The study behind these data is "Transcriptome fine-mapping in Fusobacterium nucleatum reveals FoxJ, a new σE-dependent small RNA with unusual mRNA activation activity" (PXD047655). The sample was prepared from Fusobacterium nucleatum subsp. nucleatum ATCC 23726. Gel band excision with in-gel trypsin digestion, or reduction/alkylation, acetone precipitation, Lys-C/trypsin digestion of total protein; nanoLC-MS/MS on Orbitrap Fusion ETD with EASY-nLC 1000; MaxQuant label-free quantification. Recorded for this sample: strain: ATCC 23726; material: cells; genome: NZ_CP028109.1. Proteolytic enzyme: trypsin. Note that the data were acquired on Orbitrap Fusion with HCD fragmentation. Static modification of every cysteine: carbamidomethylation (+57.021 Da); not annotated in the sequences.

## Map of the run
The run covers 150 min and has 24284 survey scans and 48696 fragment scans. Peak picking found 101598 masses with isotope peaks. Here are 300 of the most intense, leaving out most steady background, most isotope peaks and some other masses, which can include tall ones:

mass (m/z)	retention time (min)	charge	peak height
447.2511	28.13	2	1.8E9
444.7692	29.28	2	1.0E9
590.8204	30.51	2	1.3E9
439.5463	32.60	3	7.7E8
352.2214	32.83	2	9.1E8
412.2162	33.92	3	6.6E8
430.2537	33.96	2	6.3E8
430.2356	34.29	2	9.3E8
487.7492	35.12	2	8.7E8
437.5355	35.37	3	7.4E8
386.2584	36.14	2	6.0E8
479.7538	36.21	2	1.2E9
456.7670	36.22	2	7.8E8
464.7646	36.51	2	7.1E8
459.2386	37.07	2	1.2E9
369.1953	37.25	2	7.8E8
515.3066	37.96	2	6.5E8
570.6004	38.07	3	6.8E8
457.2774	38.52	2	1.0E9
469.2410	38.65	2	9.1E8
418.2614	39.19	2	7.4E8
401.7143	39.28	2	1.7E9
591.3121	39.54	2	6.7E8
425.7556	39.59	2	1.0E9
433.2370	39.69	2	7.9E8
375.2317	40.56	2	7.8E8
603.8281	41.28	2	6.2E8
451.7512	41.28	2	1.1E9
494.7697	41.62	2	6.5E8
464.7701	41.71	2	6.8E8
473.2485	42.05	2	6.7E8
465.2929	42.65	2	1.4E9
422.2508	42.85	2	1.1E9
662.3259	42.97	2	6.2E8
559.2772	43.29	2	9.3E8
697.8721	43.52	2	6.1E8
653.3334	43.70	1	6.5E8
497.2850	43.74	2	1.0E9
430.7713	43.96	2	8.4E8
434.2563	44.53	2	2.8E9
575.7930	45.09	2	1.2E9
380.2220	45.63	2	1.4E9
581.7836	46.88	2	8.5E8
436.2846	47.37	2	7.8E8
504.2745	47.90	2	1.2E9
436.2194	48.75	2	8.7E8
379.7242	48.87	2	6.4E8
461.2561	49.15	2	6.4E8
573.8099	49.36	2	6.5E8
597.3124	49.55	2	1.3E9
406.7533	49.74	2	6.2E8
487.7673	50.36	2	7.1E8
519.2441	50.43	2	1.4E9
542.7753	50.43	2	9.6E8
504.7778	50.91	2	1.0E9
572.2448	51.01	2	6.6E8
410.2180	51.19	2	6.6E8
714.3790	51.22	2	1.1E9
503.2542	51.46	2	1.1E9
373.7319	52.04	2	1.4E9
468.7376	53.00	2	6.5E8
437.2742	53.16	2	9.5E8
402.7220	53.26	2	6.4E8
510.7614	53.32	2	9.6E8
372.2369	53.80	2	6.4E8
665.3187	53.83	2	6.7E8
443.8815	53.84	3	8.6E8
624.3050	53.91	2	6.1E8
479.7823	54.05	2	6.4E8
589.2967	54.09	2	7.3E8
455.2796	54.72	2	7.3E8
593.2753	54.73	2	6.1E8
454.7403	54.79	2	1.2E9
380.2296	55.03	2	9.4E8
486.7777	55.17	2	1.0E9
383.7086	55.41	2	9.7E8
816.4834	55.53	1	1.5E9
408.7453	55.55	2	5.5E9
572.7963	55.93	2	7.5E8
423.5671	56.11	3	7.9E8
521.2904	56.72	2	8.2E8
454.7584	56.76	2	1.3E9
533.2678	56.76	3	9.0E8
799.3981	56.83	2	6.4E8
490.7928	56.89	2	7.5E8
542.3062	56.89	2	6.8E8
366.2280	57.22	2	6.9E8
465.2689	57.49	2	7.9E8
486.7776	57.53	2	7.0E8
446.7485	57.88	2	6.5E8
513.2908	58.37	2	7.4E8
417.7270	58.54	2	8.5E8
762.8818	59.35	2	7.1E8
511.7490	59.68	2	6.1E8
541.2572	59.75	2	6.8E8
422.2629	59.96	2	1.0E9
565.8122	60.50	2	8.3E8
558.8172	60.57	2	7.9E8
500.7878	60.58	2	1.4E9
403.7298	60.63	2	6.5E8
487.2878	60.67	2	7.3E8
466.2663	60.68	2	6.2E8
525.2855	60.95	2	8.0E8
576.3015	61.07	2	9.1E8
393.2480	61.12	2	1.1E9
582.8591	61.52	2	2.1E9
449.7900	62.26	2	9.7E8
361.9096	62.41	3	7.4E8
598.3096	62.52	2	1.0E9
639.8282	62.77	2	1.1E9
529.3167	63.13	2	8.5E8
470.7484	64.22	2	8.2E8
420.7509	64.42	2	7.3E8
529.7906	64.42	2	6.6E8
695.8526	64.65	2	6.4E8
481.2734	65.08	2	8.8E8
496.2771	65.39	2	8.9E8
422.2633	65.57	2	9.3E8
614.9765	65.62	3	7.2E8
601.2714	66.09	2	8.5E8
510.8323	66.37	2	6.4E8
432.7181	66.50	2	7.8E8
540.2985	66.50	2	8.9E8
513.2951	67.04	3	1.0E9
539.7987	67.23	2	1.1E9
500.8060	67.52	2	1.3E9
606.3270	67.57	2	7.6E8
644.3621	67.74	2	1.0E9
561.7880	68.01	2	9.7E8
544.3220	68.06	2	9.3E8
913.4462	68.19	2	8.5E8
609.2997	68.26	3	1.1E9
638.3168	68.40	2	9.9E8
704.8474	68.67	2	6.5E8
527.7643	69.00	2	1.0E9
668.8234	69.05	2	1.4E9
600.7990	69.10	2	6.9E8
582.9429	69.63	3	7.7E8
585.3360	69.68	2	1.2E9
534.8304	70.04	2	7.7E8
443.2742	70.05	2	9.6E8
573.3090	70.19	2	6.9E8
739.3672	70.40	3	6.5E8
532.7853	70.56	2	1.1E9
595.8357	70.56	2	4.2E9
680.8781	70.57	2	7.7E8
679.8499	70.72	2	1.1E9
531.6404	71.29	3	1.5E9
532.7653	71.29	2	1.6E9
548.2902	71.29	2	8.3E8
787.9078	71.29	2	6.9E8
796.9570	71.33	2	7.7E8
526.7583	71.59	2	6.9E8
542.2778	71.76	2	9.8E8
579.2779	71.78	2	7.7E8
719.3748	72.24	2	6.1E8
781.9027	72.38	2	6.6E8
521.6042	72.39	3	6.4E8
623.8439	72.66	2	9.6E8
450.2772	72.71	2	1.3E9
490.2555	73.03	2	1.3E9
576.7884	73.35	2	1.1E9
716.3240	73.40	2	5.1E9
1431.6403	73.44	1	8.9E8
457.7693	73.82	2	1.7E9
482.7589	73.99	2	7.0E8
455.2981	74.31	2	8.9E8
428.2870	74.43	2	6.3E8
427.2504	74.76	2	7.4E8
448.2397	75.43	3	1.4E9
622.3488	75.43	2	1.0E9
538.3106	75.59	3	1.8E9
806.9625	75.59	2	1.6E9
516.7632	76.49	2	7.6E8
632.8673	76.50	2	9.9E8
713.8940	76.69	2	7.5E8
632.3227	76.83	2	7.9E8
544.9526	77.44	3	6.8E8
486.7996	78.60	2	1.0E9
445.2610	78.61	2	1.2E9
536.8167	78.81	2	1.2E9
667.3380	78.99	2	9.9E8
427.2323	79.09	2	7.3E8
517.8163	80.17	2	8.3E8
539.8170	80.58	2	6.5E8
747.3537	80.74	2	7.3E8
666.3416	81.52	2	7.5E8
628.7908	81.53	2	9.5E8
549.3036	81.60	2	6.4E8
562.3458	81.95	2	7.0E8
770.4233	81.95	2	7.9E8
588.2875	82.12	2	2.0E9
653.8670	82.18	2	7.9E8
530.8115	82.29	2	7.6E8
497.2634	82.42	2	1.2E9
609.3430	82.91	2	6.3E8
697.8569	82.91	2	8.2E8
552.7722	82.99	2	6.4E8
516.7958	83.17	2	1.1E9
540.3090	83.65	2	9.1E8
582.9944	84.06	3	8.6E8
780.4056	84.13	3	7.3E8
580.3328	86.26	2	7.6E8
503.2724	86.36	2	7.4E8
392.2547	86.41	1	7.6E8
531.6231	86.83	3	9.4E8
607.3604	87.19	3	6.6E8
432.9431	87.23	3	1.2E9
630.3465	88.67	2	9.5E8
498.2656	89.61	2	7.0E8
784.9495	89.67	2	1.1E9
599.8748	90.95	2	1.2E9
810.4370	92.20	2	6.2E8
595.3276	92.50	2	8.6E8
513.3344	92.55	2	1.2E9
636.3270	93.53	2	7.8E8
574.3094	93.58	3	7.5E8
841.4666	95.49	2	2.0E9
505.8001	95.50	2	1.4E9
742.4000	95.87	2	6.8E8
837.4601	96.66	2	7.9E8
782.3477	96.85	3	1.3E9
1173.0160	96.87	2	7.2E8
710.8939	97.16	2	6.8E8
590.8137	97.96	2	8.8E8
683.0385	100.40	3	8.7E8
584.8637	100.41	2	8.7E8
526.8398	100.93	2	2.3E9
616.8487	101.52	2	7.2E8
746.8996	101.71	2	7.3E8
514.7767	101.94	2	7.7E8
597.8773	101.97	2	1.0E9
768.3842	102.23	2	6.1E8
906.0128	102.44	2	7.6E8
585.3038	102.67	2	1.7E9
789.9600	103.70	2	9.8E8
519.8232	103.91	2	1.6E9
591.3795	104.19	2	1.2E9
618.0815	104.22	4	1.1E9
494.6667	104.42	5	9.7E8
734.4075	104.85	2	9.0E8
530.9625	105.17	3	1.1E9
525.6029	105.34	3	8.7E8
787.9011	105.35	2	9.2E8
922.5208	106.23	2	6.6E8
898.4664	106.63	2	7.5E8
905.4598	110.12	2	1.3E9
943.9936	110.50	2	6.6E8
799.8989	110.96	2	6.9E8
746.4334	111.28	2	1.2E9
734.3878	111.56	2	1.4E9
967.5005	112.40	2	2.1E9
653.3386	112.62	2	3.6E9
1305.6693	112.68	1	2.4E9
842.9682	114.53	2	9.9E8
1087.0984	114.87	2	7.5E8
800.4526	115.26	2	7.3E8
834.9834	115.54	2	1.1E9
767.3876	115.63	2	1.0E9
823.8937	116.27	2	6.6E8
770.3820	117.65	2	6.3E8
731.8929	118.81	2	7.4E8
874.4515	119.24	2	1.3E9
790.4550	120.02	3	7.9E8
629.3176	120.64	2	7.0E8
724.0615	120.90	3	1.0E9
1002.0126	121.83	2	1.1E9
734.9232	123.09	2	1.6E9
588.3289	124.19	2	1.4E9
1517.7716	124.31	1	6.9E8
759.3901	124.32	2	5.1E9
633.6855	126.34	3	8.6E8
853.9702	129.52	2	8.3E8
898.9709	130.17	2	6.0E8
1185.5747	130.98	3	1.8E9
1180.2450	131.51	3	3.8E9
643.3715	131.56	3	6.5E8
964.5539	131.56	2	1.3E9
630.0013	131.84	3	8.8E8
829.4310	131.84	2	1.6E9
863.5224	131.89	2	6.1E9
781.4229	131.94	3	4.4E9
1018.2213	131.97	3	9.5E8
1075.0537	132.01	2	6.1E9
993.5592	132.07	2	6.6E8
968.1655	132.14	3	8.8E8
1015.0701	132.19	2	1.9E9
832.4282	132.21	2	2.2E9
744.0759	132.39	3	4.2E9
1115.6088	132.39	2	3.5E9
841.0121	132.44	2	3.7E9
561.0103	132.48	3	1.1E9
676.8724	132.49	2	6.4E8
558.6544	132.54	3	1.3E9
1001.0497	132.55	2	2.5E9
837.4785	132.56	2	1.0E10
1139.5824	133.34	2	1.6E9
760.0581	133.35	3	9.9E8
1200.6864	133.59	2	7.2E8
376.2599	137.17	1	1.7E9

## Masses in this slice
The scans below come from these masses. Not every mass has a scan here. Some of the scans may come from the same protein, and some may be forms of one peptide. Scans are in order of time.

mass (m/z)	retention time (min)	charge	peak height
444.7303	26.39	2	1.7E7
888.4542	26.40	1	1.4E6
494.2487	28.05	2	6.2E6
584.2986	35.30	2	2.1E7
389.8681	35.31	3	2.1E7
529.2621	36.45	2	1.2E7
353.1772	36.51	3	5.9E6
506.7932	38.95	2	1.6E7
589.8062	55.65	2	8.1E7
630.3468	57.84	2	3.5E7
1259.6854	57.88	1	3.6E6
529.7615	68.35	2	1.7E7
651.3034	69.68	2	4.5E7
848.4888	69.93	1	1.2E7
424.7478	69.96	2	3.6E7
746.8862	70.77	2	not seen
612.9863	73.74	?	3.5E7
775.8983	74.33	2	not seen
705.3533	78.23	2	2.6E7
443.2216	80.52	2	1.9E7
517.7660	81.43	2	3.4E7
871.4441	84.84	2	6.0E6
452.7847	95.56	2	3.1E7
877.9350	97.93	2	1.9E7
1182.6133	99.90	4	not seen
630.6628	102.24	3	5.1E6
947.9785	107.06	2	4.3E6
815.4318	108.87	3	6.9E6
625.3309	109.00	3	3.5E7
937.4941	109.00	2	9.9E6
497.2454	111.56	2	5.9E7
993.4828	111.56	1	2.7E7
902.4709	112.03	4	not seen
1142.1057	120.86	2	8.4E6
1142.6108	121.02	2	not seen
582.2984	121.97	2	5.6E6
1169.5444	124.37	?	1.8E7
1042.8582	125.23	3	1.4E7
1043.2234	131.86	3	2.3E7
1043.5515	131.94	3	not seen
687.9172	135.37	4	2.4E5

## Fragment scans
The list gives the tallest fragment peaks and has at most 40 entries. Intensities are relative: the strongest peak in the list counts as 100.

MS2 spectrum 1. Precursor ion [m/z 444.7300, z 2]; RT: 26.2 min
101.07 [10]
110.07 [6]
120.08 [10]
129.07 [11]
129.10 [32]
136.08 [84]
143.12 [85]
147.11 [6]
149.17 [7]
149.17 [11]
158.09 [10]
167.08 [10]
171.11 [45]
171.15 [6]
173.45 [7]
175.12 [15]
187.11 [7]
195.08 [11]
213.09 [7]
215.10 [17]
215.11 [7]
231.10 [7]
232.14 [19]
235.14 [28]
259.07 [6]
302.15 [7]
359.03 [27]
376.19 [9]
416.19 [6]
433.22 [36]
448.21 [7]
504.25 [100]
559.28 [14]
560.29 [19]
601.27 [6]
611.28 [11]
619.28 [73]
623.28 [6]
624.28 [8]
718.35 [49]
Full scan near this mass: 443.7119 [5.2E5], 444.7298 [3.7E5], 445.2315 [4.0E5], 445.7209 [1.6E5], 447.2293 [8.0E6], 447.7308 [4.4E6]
Candidates:
  AVVDAGGSGR [99%]
Protein: a variant or close relative of Lipoprotein (FN1899, Q8RHU4)
Fragment assignments: {"y6": 504.25, "a2": 143.12, "y7": 619.28, "y8": 718.35, "b2": 171.11, "y5": 433.22, "y2": 232.14, "VD internal": 215.10, "y1": 175.12, "AG internal": 129.07, "y1-NH3": 158.09, "AG-CO internal": 101.07, "y4": 376.19, "VD-CO internal": 187.11, "y2-NH3": 215.11, "y3-NH3": 302.15, "y5-NH3": 416.19, "y7-H2O": 601.27}

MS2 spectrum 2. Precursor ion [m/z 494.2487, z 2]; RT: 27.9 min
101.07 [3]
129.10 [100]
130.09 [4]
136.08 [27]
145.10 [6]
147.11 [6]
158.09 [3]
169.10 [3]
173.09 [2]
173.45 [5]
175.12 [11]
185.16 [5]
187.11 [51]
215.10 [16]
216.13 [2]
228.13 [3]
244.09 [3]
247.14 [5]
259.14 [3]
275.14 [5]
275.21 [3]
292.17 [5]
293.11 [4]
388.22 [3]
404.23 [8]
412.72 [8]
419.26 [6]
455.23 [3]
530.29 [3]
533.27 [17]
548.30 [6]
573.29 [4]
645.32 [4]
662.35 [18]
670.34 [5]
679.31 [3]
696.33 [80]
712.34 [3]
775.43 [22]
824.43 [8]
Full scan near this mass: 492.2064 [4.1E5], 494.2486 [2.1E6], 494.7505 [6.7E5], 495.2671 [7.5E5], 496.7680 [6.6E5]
Candidates:
  YKYEQTR [99%]
Protein: Translation initiation factor IF-3 (infC, Q8R5Y3)
Fragment assignments: {"y5": 696.33, "Imm-Y": 136.08, "y4": 533.27, "y1": 175.12, "y6++": 412.72, "y6": 824.43, "y3": 404.23, "b2": 292.17, "b2-NH3": 275.14, "y5-NH3": 679.31, "Imm-Q": 101.07, "y1-NH3": 158.09, "b5": 712.34, "y2-NH3": 259.14, "b3": 455.23}

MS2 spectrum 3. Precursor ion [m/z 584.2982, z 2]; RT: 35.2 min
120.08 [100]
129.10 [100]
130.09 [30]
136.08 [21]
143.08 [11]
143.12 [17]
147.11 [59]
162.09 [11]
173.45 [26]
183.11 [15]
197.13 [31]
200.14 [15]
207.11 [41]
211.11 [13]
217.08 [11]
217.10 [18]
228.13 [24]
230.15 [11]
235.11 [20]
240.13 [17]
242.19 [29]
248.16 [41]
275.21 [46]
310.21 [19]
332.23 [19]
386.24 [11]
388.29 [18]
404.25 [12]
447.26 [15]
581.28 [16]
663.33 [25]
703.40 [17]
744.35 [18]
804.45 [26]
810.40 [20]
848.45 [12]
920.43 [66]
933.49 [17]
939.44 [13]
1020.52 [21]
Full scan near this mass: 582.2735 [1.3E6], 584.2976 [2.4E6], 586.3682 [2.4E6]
Candidates:
  FSETAEVEKK [99%]
Protein: Translation initiation factor IF-3 (infC, Q8R5Y3)
Fragment assignments: {"Imm-F": 120.08, "y1-H2O": 129.10, "y1": 147.11, "y2": 275.21, "a2": 207.11, "y1-NH3": 130.09, "y7": 804.45, "y9": 1020.52, "b2": 235.11, "b2-H2O": 217.10, "y6": 703.40, "y8": 933.49, "y3": 404.25, "y3-H2O": 386.24}

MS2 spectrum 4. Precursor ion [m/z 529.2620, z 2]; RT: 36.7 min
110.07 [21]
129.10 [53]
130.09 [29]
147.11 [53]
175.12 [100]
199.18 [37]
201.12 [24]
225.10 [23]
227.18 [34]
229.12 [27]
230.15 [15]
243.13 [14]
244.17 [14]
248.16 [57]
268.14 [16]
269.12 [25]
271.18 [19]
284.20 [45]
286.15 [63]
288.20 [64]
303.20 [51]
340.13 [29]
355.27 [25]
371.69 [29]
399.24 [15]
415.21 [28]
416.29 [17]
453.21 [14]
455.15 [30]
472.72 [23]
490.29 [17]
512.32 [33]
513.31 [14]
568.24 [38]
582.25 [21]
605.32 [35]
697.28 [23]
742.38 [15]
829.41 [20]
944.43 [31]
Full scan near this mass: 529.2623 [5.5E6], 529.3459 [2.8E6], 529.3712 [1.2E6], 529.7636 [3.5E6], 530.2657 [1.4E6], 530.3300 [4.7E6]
Candidates:
  IDSHDLETK [99%]
Protein: Translation initiation factor IF-3 (infC, Q8R5Y3)
Fragment assignments: {"y2": 248.16, "y1-H2O": 129.10, "y1": 147.11, "b5": 568.24, "y5": 605.32, "y8": 944.43, "DSHD internal": 455.15, "y1-NH3": 130.09, "DSH internal": 340.13, "y6++": 371.69, "y7++": 415.21, "b2": 229.12, "a2": 201.12, "y8++": 472.72, "Imm-H": 110.07, "y7": 829.41, "y4": 490.29, "y6": 742.38, "y2-H2O": 230.15, "b4": 453.21}

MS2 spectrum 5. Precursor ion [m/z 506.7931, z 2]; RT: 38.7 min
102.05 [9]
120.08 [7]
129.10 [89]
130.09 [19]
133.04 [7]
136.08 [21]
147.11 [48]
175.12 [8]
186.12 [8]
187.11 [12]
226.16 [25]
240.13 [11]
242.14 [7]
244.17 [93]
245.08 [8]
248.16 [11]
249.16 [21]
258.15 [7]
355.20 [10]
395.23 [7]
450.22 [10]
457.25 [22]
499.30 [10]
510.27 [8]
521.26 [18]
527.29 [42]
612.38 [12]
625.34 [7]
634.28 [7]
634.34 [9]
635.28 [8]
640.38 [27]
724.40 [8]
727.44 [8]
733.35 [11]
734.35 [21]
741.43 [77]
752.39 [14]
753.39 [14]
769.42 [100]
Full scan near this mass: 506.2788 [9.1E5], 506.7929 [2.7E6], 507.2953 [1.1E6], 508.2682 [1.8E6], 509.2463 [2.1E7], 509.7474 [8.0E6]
Candidates:
  RLQELEPK [99%]
Protein: Glycerophosphodiester phosphodiesterase family protein (glpQ2, D5RDJ7)
Fragment assignments: {"b6": 769.42, "y2": 244.17, "y1-H2O": 129.10, "a6": 741.43, "y1": 147.11, "b4": 527.29, "b5": 640.38, "y2-H2O": 226.16, "y1-NH3": 130.09, "b6-NH3": 752.39, "a5": 612.38, "y3-H2O": 355.20, "a4": 499.30, "Imm-E": 102.05, "b4-NH3": 510.27}

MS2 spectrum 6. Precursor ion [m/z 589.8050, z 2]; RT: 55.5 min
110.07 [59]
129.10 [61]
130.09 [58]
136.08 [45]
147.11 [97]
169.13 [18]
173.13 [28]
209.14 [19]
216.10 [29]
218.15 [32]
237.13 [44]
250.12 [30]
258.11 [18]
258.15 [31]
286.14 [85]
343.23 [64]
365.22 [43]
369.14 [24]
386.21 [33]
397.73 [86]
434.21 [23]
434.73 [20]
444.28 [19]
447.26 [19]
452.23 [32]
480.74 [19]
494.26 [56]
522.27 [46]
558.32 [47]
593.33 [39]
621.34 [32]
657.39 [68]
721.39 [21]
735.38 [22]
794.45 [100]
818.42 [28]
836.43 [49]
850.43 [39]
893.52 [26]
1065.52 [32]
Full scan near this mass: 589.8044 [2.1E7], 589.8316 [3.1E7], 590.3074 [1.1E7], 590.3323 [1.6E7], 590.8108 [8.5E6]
Candidates:
  ISQEQVEFAK [99%]
Protein: N-acetylneuraminate lyase (nanA, D5RBC9)
Fragment assignments: {"y1": 147.11, "y1-H2O": 129.10, "y1-NH3": 130.09, "y4": 494.26, "y3": 365.22, "y5": 593.33, "y7": 850.43, "y9": 1065.52, "y2": 218.15, "a2": 173.13, "y6": 721.39, "y8-H2O++": 480.74}
Probably co-isolated: DGLVHVNTPVK [z=2] - b3 286.14, y3 343.23, y4 444.28, b5 522.27, y5 558.32, b6 621.34, y6 657.39, b7 735.38, y7 794.45, b8 836.43, y8 893.52

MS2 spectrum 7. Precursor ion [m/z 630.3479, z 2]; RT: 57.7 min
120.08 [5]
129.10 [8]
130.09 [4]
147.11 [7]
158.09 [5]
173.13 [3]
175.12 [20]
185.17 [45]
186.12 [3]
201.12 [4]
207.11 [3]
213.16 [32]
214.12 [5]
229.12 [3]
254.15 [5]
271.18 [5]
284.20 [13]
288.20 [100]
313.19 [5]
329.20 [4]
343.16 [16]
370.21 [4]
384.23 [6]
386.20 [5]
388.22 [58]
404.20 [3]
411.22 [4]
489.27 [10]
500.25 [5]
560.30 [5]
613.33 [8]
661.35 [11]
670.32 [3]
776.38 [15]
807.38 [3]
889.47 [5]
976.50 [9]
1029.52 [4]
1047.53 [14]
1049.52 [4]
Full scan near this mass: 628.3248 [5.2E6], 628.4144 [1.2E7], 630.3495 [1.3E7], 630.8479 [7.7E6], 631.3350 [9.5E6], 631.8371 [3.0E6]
Candidates:
  VLASLDTATPGSK [99%]
Protein: Lipoprotein (FN1899, Q8RHU4)
Fragment assignments: {"y4": 388.22, "a2": 185.17, "b2": 213.16, "TPGS internal": 343.16, "y8": 776.38, "y11": 1047.53, "b3": 284.20, "y7": 661.35, "y5": 489.27, "y10": 976.50, "y1-H2O": 129.10, "y1": 147.11, "y9": 889.47, "y6": 560.30, "y4-H2O": 370.21, "SL internal": 201.12, "y11-H2O": 1029.52, "y1-NH3": 130.09, "SL-CO internal": 173.13, "LD internal": 229.12}

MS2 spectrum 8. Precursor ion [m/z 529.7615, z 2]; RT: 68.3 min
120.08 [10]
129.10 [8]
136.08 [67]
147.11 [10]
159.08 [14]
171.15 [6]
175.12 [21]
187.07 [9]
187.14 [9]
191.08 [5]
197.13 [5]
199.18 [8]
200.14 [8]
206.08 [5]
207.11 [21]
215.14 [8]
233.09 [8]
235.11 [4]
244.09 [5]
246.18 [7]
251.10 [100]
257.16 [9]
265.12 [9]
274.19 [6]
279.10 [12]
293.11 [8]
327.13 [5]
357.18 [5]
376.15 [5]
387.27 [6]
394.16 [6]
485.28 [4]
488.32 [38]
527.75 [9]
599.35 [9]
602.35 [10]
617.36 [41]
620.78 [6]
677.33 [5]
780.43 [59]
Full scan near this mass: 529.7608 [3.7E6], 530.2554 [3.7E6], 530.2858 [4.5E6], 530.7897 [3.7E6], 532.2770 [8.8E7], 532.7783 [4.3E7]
Candidates:
  DYYETIVR [99%]
Protein: N-acetylneuraminate lyase (nanA, D5RBC9)
Fragment assignments: {"a2": 251.10, "Imm-Y": 136.08, "y6": 780.43, "y5": 617.36, "y4": 488.32, "y1": 175.12, "b2": 279.10, "TI-CO internal": 187.14, "y5-H2O": 599.35, "YE-CO internal": 265.12, "y2-NH3": 257.16, "YE internal": 293.11, "TI internal": 215.14, "y2": 274.19, "YET internal": 394.16, "y3": 387.27, "TI-H2O internal": 197.13, "YET-H2O internal": 376.15}

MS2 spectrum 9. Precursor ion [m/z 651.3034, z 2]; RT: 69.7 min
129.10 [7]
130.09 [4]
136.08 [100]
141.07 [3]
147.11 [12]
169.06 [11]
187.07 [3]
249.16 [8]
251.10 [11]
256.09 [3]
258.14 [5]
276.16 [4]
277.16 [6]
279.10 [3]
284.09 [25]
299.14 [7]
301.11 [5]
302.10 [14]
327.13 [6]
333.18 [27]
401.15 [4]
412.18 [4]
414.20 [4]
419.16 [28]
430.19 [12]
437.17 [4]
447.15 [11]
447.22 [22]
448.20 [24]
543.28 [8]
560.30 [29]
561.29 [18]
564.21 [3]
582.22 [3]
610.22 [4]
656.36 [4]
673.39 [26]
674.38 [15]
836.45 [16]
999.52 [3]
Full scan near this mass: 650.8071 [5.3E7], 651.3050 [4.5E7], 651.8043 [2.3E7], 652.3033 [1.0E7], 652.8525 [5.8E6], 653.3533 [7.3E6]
Candidates: no peptide assigned
Part of the spectrum fits: EGDYYILNGEK [z=2] - y1 147.11, b2 187.07, y2 276.16, b3 302.10, y3 333.18, y4 447.22, y5 560.30, y6 673.39, y7 836.45, y8 999.52

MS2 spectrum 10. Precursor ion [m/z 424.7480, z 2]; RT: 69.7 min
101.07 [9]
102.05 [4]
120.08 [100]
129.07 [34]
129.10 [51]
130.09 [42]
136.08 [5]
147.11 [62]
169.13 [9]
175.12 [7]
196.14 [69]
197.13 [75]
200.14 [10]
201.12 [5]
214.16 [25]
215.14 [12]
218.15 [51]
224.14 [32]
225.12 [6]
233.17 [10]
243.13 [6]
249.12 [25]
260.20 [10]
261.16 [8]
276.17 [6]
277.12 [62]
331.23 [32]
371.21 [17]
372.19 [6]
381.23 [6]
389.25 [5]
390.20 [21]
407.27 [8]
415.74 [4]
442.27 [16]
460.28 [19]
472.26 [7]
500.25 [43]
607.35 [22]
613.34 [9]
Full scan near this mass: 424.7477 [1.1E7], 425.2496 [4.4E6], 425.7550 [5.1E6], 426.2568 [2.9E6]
Candidates:
  QIFELAK [99%]
Protein: N-acetylneuraminate lyase (nanA, D5RBC9)
Fragment assignments: {"Imm-F": 120.08, "y1": 147.11, "FE internal": 277.12, "y2": 218.15, "y1-H2O": 129.10, "b4-H2O": 500.25, "y1-NH3": 130.09, "b2-H2O": 224.14, "y3": 331.23, "a2": 214.16, "FE-CO internal": 249.12, "y5": 607.35, "IFE internal": 390.20, "y4": 460.28, "b3-H2O": 371.21, "y4-H2O": 442.27, "EL-CO internal": 215.14, "y2-H2O": 200.14, "IF-CO internal": 233.17, "b5-H2O": 613.34, "a1": 101.07, "IF internal": 261.16, "EL internal": 243.13, "b2-NH3": 225.12, "b3-NH3": 372.19, "y2-NH3": 201.12, "Imm-E": 102.05, "parent-H2O++": 415.74}

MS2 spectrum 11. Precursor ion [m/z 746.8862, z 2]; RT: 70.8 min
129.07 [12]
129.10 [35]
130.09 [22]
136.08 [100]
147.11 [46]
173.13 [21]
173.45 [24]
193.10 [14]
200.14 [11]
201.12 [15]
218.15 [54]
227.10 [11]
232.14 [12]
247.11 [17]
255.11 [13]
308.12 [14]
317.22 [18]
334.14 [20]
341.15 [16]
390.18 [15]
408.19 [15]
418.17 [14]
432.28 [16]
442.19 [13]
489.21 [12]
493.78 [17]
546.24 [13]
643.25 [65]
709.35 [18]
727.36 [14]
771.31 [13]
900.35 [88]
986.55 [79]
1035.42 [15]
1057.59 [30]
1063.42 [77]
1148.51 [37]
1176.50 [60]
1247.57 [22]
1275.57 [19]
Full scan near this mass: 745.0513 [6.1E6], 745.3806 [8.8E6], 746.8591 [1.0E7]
Candidates:
  GASGYAPENTLTAIK [80%]
  GASGYAPENTLTIAK [10%]
Protein: Glycerophosphodiester phosphodiesterase family protein (glpQ2, D5RDJ7), if the peptide is right
Fragment assignments (first sequence): {"Imm-Y": 136.08, "y9": 986.55, "y1": 147.11, "y1-H2O": 129.10, "y10": 1057.59, "y1-NH3": 130.09, "y9++": 493.78, "y4": 432.28, "PEN internal": 341.15, "SGY internal": 308.12, "b5-H2O": 418.17, "PENT internal": 442.19, "b4-H2O": 255.11, "b6-H2O": 489.21, "b2": 129.07}

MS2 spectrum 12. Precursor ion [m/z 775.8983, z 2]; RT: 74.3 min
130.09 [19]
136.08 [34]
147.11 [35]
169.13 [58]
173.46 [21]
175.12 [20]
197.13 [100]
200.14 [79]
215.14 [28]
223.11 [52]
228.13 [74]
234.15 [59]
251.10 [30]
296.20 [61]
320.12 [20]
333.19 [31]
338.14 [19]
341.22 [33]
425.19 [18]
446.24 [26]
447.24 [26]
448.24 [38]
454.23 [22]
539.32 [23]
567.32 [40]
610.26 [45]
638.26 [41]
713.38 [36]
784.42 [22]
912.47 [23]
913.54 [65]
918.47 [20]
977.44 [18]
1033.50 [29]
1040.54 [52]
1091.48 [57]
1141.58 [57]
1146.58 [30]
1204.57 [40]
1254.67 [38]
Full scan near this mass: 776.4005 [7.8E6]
Candidates:
  SYSYHPEINLISK [99%]
Protein: Glycerophosphodiester phosphodiesterase family protein (glpQ2, D5RDJ7)
Fragment assignments: {"y8": 913.54, "y2": 234.15, "b9": 1091.48, "a2": 223.11, "a5": 610.26, "b5": 638.26, "b10": 1204.57, "PEINL internal": 567.32, "y1": 147.11, "Imm-Y": 136.08, "INL internal": 341.22, "b2": 251.10, "PEIN internal": 454.23, "b3-H2O": 320.12, "y1-NH3": 130.09, "b3": 338.14, "b8": 977.44}

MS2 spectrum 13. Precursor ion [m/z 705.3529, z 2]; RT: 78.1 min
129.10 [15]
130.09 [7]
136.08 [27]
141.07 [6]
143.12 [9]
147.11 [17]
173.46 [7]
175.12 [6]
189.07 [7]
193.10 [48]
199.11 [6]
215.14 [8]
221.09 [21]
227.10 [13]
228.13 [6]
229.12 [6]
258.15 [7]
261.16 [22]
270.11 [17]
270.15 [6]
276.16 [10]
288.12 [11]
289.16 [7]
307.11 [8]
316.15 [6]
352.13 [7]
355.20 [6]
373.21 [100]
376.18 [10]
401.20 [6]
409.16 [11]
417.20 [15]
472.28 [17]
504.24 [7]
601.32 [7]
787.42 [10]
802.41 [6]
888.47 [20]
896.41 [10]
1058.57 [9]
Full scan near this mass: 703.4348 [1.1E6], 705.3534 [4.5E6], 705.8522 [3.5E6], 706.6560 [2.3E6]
Candidates:
  GYMGITSVEVPEK [99%]
Protein: Lipoprotein (FN1899, Q8RHU4)
Fragment assignments: {"y3": 373.21, "a2": 193.10, "Imm-Y": 136.08, "b2": 221.09, "y8": 888.47, "y1": 147.11, "y4": 472.28, "TSVE internal": 417.20, "y1-H2O": 129.10, "PE internal": 227.10, "b4": 409.16, "y7": 787.42, "y2": 276.16, "y10": 1058.57, "IT internal": 215.14, "y2-H2O": 258.15, "y5": 601.32, "MG internal": 189.07, "y1-NH3": 130.09, "b3": 352.13, "SVE internal": 316.15, "y3-H2O": 355.20, "PE-CO internal": 199.11, "VE internal": 229.12}

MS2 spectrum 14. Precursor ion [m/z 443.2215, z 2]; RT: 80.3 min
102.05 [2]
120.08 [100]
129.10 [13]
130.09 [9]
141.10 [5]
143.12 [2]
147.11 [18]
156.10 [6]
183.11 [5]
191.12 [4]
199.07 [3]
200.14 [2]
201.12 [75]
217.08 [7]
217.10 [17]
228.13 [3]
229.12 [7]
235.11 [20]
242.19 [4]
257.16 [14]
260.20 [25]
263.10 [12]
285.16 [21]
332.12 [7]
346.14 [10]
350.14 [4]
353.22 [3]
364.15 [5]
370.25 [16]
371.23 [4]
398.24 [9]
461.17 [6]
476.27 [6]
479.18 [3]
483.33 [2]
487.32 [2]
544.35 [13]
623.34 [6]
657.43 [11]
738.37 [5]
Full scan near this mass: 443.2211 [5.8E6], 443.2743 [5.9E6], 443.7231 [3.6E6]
Candidates:
  FDFSEIK [99%]
Protein: N-acetylneuraminate lyase (nanA, D5RBC9)
Fragment assignments: {"Imm-F": 120.08, "y2": 260.20, "a2": 235.11, "y1": 147.11, "y1-H2O": 129.10, "b2": 263.10, "FSE-H2O internal": 346.14, "y1-NH3": 130.09, "DFS-H2O internal": 332.12, "SE internal": 217.08, "y4": 476.27, "y5": 623.34, "FSE internal": 364.15, "y6": 738.37, "y3-H2O": 371.23, "y2-H2O": 242.19, "DFS internal": 350.14, "SE-H2O internal": 199.07, "DFSE internal": 479.18, "Imm-E": 102.05}

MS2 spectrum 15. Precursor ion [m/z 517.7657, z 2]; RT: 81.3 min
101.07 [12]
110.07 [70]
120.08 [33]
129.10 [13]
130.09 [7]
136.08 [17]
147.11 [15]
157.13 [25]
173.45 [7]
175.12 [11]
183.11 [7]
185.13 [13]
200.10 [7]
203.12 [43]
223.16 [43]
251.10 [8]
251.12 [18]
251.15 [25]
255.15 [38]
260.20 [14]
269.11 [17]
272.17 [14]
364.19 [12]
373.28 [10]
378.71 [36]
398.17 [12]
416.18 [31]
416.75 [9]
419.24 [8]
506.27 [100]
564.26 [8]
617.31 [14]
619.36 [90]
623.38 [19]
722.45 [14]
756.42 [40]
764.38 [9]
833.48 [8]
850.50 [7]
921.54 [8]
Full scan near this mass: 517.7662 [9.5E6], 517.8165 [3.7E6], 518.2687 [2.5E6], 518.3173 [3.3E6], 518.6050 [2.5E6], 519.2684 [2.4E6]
Candidates:
  FMHISFPR [99%]
Protein: Lipoprotein (FN1899, Q8RHU4)
Fragment assignments: {"y4": 506.27, "y5": 619.36, "Imm-H": 110.07, "HI-CO internal": 223.16, "y6": 756.42, "y2-NH3": 255.15, "y6++": 378.71, "Imm-F": 120.08, "b3": 416.18, "HI internal": 251.15, "a2": 251.12, "MH internal": 269.11, "y2": 272.17, "b3-H2O": 398.17, "y1": 175.12, "y3": 419.24}
Probably co-isolated: LAQVSYLLK [z=2] - y1 147.11, b2 185.13, y2 260.20, y3 373.28, y5 623.38, y6 722.45, y7 850.50, y8 921.54

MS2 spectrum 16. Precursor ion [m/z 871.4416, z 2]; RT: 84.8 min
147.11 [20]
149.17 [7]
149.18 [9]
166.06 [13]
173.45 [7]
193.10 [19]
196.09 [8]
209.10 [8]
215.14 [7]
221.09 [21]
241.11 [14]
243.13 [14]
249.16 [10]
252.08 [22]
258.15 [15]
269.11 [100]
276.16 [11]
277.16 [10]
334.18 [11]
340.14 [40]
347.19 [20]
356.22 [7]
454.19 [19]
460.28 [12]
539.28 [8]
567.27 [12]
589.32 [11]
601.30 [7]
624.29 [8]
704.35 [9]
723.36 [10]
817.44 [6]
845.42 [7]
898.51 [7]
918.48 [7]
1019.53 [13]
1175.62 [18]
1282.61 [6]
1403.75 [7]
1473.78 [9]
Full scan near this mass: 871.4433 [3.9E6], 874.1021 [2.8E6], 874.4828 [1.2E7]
Candidates:
  MHANLGVTTLDEIAEK [99%]
Protein: Translation initiation factor IF-3 (infC, Q8R5Y3)
Fragment assignments: {"b2": 269.11, "b3": 340.14, "y3": 347.19, "y1": 147.11, "b4": 454.19, "y11": 1175.62, "y2-H2O": 258.15, "a2": 241.11, "EI internal": 243.13, "y9": 1019.53, "b5": 567.27, "y4": 460.28, "y5": 589.32, "y2": 276.16, "b7": 723.36, "y14": 1473.78, "y6": 704.35, "HA internal": 209.10, "a5": 539.28, "b6": 624.29, "y8": 918.48, "TL internal": 215.14, "y7": 817.44, "b12": 1282.61}

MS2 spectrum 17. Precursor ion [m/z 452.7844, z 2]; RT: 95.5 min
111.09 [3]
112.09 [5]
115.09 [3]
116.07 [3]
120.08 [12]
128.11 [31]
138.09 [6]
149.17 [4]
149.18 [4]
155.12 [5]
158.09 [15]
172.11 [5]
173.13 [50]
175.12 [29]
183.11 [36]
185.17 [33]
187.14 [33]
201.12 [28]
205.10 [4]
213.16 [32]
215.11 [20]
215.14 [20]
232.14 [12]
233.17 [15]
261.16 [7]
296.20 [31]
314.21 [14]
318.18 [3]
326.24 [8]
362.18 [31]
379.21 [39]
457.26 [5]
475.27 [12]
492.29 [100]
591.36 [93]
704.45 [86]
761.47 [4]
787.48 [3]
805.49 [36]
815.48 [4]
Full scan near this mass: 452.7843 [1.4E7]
Candidates:
  VTLVLFGR [99%]
Protein: Translation initiation factor IF-3 (infC, Q8R5Y3)
Fragment assignments: {"y4": 492.29, "y5": 591.36, "y6": 704.45, "a2": 173.13, "y3": 379.21, "y7": 805.49, "b2-H2O": 183.11, "LV-CO internal": 185.17, "TL-CO internal": 187.14, "LV internal": 213.16, "b3-H2O": 296.20, "y3-NH3": 362.18, "y1": 175.12, "b2": 201.12, "y2-NH3": 215.11, "TL internal": 215.14, "LF-CO internal": 233.17, "y1-NH3": 158.09, "b3": 314.21, "Imm-F": 120.08, "y4-NH3": 475.27, "y2": 232.14, "LVL internal": 326.24, "LF internal": 261.16, "Imm-R-NH3": 112.09, "FG internal": 205.10, "LFG internal": 318.18, "y7-H2O": 787.48}

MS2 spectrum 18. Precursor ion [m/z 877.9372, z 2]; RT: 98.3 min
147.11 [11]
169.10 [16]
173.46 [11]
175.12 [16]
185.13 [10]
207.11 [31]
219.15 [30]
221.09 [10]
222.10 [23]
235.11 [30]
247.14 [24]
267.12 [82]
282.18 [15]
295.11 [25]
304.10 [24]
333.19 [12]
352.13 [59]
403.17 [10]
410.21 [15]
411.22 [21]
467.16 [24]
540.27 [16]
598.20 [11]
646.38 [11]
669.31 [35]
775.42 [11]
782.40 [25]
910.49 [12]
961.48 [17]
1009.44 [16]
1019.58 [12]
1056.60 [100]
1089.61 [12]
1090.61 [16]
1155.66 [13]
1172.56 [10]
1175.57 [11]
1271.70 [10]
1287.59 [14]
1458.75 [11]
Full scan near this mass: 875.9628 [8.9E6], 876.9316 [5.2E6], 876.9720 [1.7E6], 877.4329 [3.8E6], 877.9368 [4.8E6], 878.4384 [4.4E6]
Candidates:
  FVYAVDVGTNQLDWK [90%]
Protein: Putative ribosomal RNA large subunit methyltransferase J (tlyA, D5RD54)
Fragment assignments: {"a2": 219.15, "b2": 247.14, "y8": 961.48, "b3": 410.21, "y2": 333.19, "y1": 147.11, "y10": 1175.57}
Probably co-isolated: MYGMDVPALEEELKK [z=2] - b2 295.11, b3 352.13, b5 598.20, y5 646.38, y6 775.42, y9 1056.60, y10 1155.66, y13 1458.75

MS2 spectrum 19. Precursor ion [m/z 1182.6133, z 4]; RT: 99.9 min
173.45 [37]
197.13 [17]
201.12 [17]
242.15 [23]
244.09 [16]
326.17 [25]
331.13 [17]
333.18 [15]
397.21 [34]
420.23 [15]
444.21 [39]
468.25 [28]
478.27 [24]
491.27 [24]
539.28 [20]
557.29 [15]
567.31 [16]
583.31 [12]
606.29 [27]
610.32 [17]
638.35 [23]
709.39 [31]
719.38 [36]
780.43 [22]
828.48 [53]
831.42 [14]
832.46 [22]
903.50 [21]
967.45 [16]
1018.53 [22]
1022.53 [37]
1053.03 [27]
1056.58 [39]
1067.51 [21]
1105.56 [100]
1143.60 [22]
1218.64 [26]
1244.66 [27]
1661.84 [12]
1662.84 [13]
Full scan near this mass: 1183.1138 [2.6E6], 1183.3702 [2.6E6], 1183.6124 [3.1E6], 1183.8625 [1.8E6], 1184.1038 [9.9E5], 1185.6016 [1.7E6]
Candidates: unassigned

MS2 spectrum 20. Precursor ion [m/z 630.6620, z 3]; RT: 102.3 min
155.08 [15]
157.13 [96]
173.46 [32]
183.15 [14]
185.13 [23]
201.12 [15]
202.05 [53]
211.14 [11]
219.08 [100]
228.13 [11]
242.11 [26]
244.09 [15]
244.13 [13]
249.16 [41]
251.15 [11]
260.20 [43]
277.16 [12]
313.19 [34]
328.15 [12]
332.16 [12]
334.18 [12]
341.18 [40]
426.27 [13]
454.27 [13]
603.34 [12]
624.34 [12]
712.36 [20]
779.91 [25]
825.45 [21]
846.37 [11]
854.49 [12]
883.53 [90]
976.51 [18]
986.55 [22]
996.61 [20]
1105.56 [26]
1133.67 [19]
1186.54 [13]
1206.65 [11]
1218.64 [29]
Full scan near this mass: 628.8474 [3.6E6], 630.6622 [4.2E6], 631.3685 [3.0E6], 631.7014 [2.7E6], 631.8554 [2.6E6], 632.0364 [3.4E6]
Candidates:
  AM(ox)LPSGVLENMKDDILK [90%]
Protein: Cell division topological specificity factor (minE, Q8RGV0)
Fragment assignments: {"b2": 219.08, "y2": 260.20, "PSGV internal": 341.18, "y10": 1218.64, "PSG internal": 242.11, "y9": 1105.56, "y14++": 779.91, "y8": 976.51, "b2-CH4SO": 155.08, "PSGVL internal": 454.27, "SGV internal": 244.13, "b3": 332.16, "y5": 603.34}

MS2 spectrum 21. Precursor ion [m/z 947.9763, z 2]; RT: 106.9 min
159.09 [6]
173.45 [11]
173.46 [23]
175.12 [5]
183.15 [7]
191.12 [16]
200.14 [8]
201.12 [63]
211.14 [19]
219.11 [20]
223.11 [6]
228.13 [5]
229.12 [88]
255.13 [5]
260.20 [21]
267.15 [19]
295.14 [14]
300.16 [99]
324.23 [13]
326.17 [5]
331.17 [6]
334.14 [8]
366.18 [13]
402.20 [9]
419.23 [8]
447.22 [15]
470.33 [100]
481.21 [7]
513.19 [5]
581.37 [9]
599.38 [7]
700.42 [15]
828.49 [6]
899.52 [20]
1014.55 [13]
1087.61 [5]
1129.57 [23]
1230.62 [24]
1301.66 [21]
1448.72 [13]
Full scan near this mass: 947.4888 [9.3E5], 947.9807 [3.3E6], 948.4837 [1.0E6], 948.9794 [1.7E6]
Candidates:
  DIAFFATN(deam)DAQTEPLLK [95%]
Protein: Lipoprotein (FN1899, Q8RHU4)
Fragment assignments: {"y4": 470.33, "b3": 300.16, "b2": 229.12, "a2": 201.12, "y11": 1230.62, "y10": 1129.57, "y12": 1301.66, "y2": 260.20, "AF internal": 219.11, "y8": 899.52, "PL internal": 211.14, "FF-CO internal": 267.15, "AF-CO internal": 191.12, "y6": 700.42, "b4": 447.22, "FF internal": 295.14, "PLL internal": 324.23, "y9": 1014.55, "y13": 1448.72, "AFF internal": 366.18, "y5-H2O": 581.37, "a4": 419.23, "PL-CO internal": 183.15, "y5": 599.38, "y7": 828.49}

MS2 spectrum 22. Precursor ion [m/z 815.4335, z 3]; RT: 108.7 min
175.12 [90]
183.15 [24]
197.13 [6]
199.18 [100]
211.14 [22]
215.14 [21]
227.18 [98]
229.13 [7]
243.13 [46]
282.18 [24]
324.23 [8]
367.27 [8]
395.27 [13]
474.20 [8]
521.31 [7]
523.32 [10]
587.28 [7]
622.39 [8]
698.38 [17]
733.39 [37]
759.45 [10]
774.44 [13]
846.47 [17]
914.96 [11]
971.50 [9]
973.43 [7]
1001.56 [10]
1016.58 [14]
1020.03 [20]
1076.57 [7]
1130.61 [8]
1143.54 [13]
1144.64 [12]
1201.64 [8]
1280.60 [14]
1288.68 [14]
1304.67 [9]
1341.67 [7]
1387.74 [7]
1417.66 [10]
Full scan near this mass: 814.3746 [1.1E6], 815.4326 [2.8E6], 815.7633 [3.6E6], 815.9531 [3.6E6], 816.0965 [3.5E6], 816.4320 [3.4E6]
Candidates: no confident match

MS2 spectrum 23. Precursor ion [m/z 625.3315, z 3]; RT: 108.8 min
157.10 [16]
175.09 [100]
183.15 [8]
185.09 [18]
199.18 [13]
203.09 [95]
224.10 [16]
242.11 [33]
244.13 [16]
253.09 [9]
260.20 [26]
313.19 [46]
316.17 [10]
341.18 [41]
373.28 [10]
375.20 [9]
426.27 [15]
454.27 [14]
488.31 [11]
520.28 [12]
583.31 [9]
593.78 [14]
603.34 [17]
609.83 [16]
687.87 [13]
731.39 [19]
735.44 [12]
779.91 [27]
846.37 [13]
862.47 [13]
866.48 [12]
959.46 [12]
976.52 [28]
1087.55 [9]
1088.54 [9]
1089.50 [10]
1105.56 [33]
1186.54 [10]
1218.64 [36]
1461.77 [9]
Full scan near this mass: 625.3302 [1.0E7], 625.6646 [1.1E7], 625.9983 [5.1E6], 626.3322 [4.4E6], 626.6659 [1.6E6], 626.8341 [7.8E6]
Relative to scan 20, this peptide measures about 15.99 Da lighter. The peaks in common include that scan's y2, y5, y8, y9, y10 and y14++. Moved by the same mass: scan 20's b2 to 203.09, b3 to 316.17.
Candidates:
  AMLPSGVLENMKDDILK [99%]
Protein: Cell division topological specificity factor (minE, Q8RGV0)
Fragment assignments: {"a2": 175.09, "b2": 203.09, "PSGV internal": 341.18, "y10": 1218.64, "y9": 1105.56, "PSG internal": 242.11, "y8": 976.52, "y14++": 779.91, "y2": 260.20, "y13++": 731.39, "PS internal": 185.09, "y5": 603.34, "y10++": 609.83, "PSG-H2O internal": 224.10, "KD internal": 244.13, "GV internal": 157.10, "PSGVL internal": 454.27, "y12++": 687.87, "y7": 862.47, "y14+++": 520.28, "y4": 488.31, "y3": 373.28, "b3": 316.17, "PSGVLE internal": 583.31, "y13": 1461.77, "y9-NH3": 1088.54, "y9-H2O": 1087.55}

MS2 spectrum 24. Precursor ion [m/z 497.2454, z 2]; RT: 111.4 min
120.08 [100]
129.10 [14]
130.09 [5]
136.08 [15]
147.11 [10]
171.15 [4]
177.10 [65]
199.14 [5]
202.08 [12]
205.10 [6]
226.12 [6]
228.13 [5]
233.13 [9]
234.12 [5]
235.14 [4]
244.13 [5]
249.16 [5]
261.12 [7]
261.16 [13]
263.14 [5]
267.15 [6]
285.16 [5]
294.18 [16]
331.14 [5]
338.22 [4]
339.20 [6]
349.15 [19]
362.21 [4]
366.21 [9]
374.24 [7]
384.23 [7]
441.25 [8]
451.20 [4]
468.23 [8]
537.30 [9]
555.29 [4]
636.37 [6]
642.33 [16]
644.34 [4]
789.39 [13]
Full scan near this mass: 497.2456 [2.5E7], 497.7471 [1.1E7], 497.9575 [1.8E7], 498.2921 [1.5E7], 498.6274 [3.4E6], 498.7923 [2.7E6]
Candidates:
  GFFSNFFK [99%]
Protein: Cell division topological specificity factor (minE, Q8RGV0)
Fragment assignments: {"Imm-F": 120.08, "a2": 177.10, "FSN internal": 349.15, "y5": 642.33, "y2": 294.18, "y1-H2O": 129.10, "y6": 789.39, "SN internal": 202.08, "y1": 147.11, "y3": 441.25, "b2": 205.10, "FSN-H2O internal": 331.14, "y1-NH3": 130.09, "y4": 555.29}
Probably co-isolated: QVGVPYIVVYLNK [z=3] - b2 228.13, y2 261.16, b3 285.16, y3 374.24, b4 384.23, y4 537.30, y5 636.37, b6 644.34

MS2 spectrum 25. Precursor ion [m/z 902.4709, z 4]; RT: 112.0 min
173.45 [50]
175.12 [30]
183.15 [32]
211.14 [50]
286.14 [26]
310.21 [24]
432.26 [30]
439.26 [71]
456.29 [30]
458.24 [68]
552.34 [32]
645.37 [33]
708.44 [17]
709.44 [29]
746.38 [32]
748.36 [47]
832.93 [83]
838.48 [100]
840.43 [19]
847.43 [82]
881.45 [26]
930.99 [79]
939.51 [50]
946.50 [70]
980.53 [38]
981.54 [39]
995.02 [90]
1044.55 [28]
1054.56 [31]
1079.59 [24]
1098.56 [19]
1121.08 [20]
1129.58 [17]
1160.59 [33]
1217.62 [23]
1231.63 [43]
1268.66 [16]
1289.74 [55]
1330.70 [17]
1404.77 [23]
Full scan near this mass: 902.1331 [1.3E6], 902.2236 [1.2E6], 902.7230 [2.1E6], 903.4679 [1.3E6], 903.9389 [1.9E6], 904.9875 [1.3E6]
Candidates:
  RPDILLFVNNTHEDPVQVSTVADVVVNSDSVAR at M+1 [90%]
Protein: Lipoprotein (FN1899, Q8RHU4)
Fragment assignments: {"b7-NH3": 838.48, "b17++": 995.02, "b14++": 832.93, "y8": 847.43, "b16++": 930.99, "PDIL internal": 439.26, "y9": 946.50, "y7": 748.36, "y12": 1231.63, "y11": 1160.59, "PDILL internal": 552.34, "y1": 175.12, "y4": 432.26, "b18++": 1044.55, "b15++": 881.45, "VAD internal": 286.14, "y13": 1330.70, "b6": 708.44, "b20-H2O++": 1129.58}

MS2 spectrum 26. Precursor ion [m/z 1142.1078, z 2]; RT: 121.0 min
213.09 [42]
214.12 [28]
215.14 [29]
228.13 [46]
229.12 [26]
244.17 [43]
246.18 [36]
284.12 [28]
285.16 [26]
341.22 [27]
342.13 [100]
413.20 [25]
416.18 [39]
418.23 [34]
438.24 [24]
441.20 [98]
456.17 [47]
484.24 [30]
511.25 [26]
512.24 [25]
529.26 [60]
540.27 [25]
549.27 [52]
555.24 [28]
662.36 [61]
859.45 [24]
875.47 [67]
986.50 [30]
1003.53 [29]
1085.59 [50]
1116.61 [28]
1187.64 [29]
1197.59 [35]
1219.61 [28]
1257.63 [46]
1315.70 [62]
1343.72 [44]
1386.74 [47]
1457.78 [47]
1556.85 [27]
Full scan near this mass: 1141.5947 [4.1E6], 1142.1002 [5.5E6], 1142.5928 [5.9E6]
Candidates:
  DSVNLIAQVGSINLNEAVELGK [60%]
Protein: N-acetylneuraminate lyase (nanA, D5RBC9), if the peptide is right
Fragment assignments: {"b5": 529.26, "y13": 1343.72, "b4": 416.18, "b3-H2O": 284.12, "b5-H2O": 511.25, "b5-NH3": 512.24, "y8": 859.45}

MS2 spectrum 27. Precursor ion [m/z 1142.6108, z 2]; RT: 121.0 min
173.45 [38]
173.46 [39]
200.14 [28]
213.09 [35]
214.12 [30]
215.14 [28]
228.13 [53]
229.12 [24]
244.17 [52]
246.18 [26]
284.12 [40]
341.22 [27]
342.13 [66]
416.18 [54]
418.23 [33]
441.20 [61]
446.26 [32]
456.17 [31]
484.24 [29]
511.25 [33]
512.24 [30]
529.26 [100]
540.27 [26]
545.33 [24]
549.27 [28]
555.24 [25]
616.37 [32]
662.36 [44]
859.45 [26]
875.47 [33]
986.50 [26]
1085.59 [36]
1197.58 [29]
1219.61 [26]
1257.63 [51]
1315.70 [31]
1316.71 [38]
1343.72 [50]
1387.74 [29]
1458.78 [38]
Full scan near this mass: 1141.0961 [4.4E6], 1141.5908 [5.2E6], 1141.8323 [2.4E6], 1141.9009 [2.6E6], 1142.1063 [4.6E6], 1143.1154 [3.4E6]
Candidates:
  DSVNLIAQVGSINLNEAVELGK at M+1 [80%]
  DSVNLIAQ(deam)VGSINLNEAVELGK [10%]
Protein: N-acetylneuraminate lyase (nanA, D5RBC9)
Fragment assignments (first sequence): {"b5": 529.26, "b4": 416.18, "y13": 1343.72, "b3-H2O": 284.12, "b5-H2O": 511.25, "y6": 616.37, "y4": 446.26, "b5-NH3": 512.24, "NLI internal": 341.22, "y8": 859.45, "y5": 545.33}

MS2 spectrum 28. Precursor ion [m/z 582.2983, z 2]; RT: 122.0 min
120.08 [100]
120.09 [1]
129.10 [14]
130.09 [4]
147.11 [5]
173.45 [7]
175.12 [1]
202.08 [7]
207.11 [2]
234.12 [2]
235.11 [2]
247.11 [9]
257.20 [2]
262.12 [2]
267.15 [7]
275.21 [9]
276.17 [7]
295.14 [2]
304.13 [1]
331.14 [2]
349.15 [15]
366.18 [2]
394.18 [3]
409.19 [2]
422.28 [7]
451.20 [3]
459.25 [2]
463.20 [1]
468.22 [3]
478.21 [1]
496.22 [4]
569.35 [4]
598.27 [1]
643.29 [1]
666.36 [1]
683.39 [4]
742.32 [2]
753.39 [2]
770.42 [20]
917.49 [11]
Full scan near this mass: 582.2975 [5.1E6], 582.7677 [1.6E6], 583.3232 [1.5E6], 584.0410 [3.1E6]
Candidates:
  (ac)-GFFSNFFKK [99%]
Protein: Cell division topological specificity factor (minE, Q8RGV0)
Fragment assignments: {"Imm-F": 120.08, "y6": 770.42, "FSN internal": 349.15, "y1-H2O": 129.10, "y7": 917.49, "y2": 275.21, "b2": 247.11, "FK internal": 276.17, "SN internal": 202.08, "FF-CO internal": 267.15, "y3": 422.28, "y1": 147.11, "FFSN internal": 496.22, "y5": 683.39, "y4": 569.35, "y1-NH3": 130.09, "b3": 394.18, "FS-CO internal": 207.11, "NF internal": 262.12, "y2-H2O": 257.20, "y6-NH3": 753.39, "y7++": 459.25, "FS internal": 235.11, "FF internal": 295.14, "FSN-H2O internal": 331.14, "NFF internal": 409.19, "NF-CO internal": 234.12, "b6": 742.32, "a3": 366.18, "b4-H2O": 463.20, "y5-NH3": 666.36}

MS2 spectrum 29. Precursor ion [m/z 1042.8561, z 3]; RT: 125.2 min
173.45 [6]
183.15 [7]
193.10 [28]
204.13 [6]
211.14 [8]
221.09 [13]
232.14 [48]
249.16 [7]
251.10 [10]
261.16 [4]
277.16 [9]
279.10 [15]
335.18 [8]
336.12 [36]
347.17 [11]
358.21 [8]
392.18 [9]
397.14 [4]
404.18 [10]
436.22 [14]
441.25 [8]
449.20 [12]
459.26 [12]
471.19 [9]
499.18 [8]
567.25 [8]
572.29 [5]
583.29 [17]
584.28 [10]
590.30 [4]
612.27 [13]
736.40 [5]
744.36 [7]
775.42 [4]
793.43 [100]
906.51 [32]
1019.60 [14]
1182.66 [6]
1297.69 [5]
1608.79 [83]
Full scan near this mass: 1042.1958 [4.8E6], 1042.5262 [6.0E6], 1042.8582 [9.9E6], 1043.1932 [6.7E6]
Candidates: no peptide assigned

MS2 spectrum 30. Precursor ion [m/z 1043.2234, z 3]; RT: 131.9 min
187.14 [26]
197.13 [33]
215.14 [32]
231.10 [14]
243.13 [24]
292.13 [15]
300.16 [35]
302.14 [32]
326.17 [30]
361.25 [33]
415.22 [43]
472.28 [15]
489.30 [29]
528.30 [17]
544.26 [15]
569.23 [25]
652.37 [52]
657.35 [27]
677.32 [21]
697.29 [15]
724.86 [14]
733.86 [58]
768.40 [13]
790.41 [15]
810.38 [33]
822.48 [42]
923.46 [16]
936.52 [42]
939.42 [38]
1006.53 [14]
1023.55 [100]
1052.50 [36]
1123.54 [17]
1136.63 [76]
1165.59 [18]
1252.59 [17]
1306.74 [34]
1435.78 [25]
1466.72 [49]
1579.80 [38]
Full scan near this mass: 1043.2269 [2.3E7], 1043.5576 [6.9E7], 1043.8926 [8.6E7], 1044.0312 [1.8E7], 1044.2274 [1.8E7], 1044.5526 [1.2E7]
Candidates:
  ITEALEIQHTTNDLIEGILSNGLYQTIK [99%]
Protein: N-acetylneuraminate lyase (nanA, D5RBC9)
Fragment assignments: {"y9": 1023.55, "y10": 1136.63, "b13++": 733.86, "y5": 652.37, "b13": 1466.72, "b4": 415.22, "y8": 936.52, "y7": 822.48, "b14": 1579.80, "IEG internal": 300.16, "y12": 1306.74, "b2-H2O": 197.13, "y3": 361.25, "b2": 215.14, "TEA internal": 302.14, "b3-H2O": 326.17, "y4": 489.30, "b6": 657.35, "a2": 187.14, "y13": 1435.78, "LE internal": 243.13, "b5": 528.30, "YQ internal": 292.13, "b14++": 790.41, "y4-NH3": 472.28, "y9-NH3": 1006.53, "b13-H2O++": 724.86, "TE internal": 231.10}

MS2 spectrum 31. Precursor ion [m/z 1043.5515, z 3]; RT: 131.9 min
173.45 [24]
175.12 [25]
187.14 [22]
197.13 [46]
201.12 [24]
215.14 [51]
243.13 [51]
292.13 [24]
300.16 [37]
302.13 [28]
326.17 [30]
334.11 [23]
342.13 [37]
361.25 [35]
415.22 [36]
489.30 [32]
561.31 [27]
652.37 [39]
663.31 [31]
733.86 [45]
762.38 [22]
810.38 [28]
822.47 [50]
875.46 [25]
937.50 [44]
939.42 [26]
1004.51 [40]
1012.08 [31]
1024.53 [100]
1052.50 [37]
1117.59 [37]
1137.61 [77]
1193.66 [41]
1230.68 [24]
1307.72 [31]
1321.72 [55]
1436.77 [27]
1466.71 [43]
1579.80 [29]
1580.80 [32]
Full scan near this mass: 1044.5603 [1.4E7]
Against scan 30, this peptide measures about 0.98 Da heavier. Recurring here: that scan's b4, b13, b13++, b14, y3, y4, y5 and y7. Shifted by that mass: scan 30's y8 to 937.50, y9 to 1024.53, y10 to 1137.61, y12 to 1307.72, y13 to 1436.77.
Candidates:
  ITEALEIQHTTNDLIEGILSN(deam)GLYQTIK [90%]
Protein: N-acetylneuraminate lyase (nanA, D5RBC9)
Fragment assignments: {"y9": 1024.53, "y10": 1137.61, "LE internal": 243.13, "b2": 215.14, "y7": 822.47, "b2-H2O": 197.13, "b13++": 733.86, "y8": 937.50, "b13": 1466.71, "y5": 652.37, "IEG internal": 300.16, "b4": 415.22, "y3": 361.25, "b14 M+1": 1580.80, "y4": 489.30, "y12": 1307.72, "b3-H2O": 326.17, "b14": 1579.80, "TEA internal": 302.13, "y13": 1436.77, "LS internal": 201.12, "YQ internal": 292.13, "a2": 187.14}

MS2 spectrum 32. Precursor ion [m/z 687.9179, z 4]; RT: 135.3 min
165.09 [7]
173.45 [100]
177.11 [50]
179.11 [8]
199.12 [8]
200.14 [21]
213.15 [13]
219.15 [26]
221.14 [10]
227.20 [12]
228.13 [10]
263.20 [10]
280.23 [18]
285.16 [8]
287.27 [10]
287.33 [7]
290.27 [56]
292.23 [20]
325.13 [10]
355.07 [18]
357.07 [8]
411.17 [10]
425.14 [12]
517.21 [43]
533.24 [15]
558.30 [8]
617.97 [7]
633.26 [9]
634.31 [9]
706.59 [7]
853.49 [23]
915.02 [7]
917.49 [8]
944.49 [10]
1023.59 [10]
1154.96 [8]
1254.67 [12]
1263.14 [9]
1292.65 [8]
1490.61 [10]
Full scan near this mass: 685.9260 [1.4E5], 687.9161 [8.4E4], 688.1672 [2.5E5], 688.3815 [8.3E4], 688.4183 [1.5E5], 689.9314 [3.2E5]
Candidates: unidentified

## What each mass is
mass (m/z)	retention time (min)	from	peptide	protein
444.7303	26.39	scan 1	AVVDAGGSGR	a variant or close relative of Lipoprotein (Q8RHU4)
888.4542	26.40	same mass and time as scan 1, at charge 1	AVVDAGGSGR	a variant or close relative of Lipoprotein (Q8RHU4)
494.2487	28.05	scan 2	YKYEQTR	infC
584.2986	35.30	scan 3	FSETAEVEKK	infC
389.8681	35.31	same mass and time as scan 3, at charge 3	FSETAEVEKK	infC
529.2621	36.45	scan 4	IDSHDLETK	infC
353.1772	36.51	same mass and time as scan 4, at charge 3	IDSHDLETK	infC
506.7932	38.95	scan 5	RLQELEPK	glpQ2
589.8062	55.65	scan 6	ISQEQVEFAK	nanA
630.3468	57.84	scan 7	VLASLDTATPGSK	Lipoprotein (Q8RHU4)
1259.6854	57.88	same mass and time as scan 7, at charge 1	VLASLDTATPGSK	Lipoprotein (Q8RHU4)
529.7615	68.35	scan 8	DYYETIVR	nanA
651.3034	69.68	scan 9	unknown	-
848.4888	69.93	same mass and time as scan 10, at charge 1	QIFELAK	nanA
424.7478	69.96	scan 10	QIFELAK	nanA
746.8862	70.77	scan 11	GASGYAPENTLTAIK (uncertain)	glpQ2, if the peptide is right
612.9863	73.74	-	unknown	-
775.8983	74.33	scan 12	SYSYHPEINLISK	glpQ2
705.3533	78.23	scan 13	GYMGITSVEVPEK	Lipoprotein (Q8RHU4)
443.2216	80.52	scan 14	FDFSEIK	nanA
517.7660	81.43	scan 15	FMHISFPR	Lipoprotein (Q8RHU4)
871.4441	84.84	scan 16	MHANLGVTTLDEIAEK	infC
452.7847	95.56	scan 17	VTLVLFGR	infC
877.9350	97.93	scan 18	FVYAVDVGTNQLDWK	tlyA
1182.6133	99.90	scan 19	unknown	-
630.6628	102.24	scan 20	AM(ox)LPSGVLENMKDDILK	minE
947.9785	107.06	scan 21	DIAFFATN(deam)DAQTEPLLK	Lipoprotein (Q8RHU4)
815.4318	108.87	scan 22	unknown	-
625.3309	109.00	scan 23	AMLPSGVLENMKDDILK	minE
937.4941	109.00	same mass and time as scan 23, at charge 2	AMLPSGVLENMKDDILK	minE
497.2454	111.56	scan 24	GFFSNFFK	minE
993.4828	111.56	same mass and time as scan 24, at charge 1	GFFSNFFK	minE
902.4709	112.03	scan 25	RPDILLFVNNTHEDPVQVSTVADVVVNSDSVAR at M+1	Lipoprotein (Q8RHU4)
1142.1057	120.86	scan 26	DSVNLIAQVGSINLNEAVELGK (uncertain)	nanA, if the peptide is right
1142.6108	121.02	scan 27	DSVNLIAQVGSINLNEAVELGK at M+1 (uncertain)	nanA
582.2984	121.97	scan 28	(ac)-GFFSNFFKK	minE
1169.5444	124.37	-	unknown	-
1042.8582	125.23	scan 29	unknown	-
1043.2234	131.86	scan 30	ITEALEIQHTTNDLIEGILSNGLYQTIK	nanA
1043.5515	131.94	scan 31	ITEALEIQHTTNDLIEGILSN(deam)GLYQTIK	nanA
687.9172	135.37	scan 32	unknown	-

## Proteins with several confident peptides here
- Scans 1, 7, 13, 15, 21 and 25: 6 peptides of Lipoprotein (FN1899, Q8RHU4) or of its close relatives.
- Scans 2, 3, 4, 16 and 17: 5 peptides of Translation initiation factor IF-3 (infC, Q8R5Y3). These scans cover residues 84-90, 113-121, 137-144 and 147-172 of its 188 residues.
- Scans 5 and 12: 2 peptides of Glycerophosphodiester phosphodiesterase family protein (glpQ2, D5RDJ7). These scans cover residues 151-158 and 183-195 of its 243 residues. Scan 11 may belong here too.
- Scans 6, 8, 10, 14, 27, 30 and 31: 6 peptides of N-acetylneuraminate lyase (nanA, D5RBC9). These scans cover residues 69-90, 110-124, 215-221, 225-252 and 272-281 of its 290 residues. Scan 26 may belong here too.
- Scans 20, 23, 24 and 28: 3 peptides of Cell division topological specificity factor (minE, Q8RGV0). These scans cover residues 2-10 and 30-46 of its 99 residues.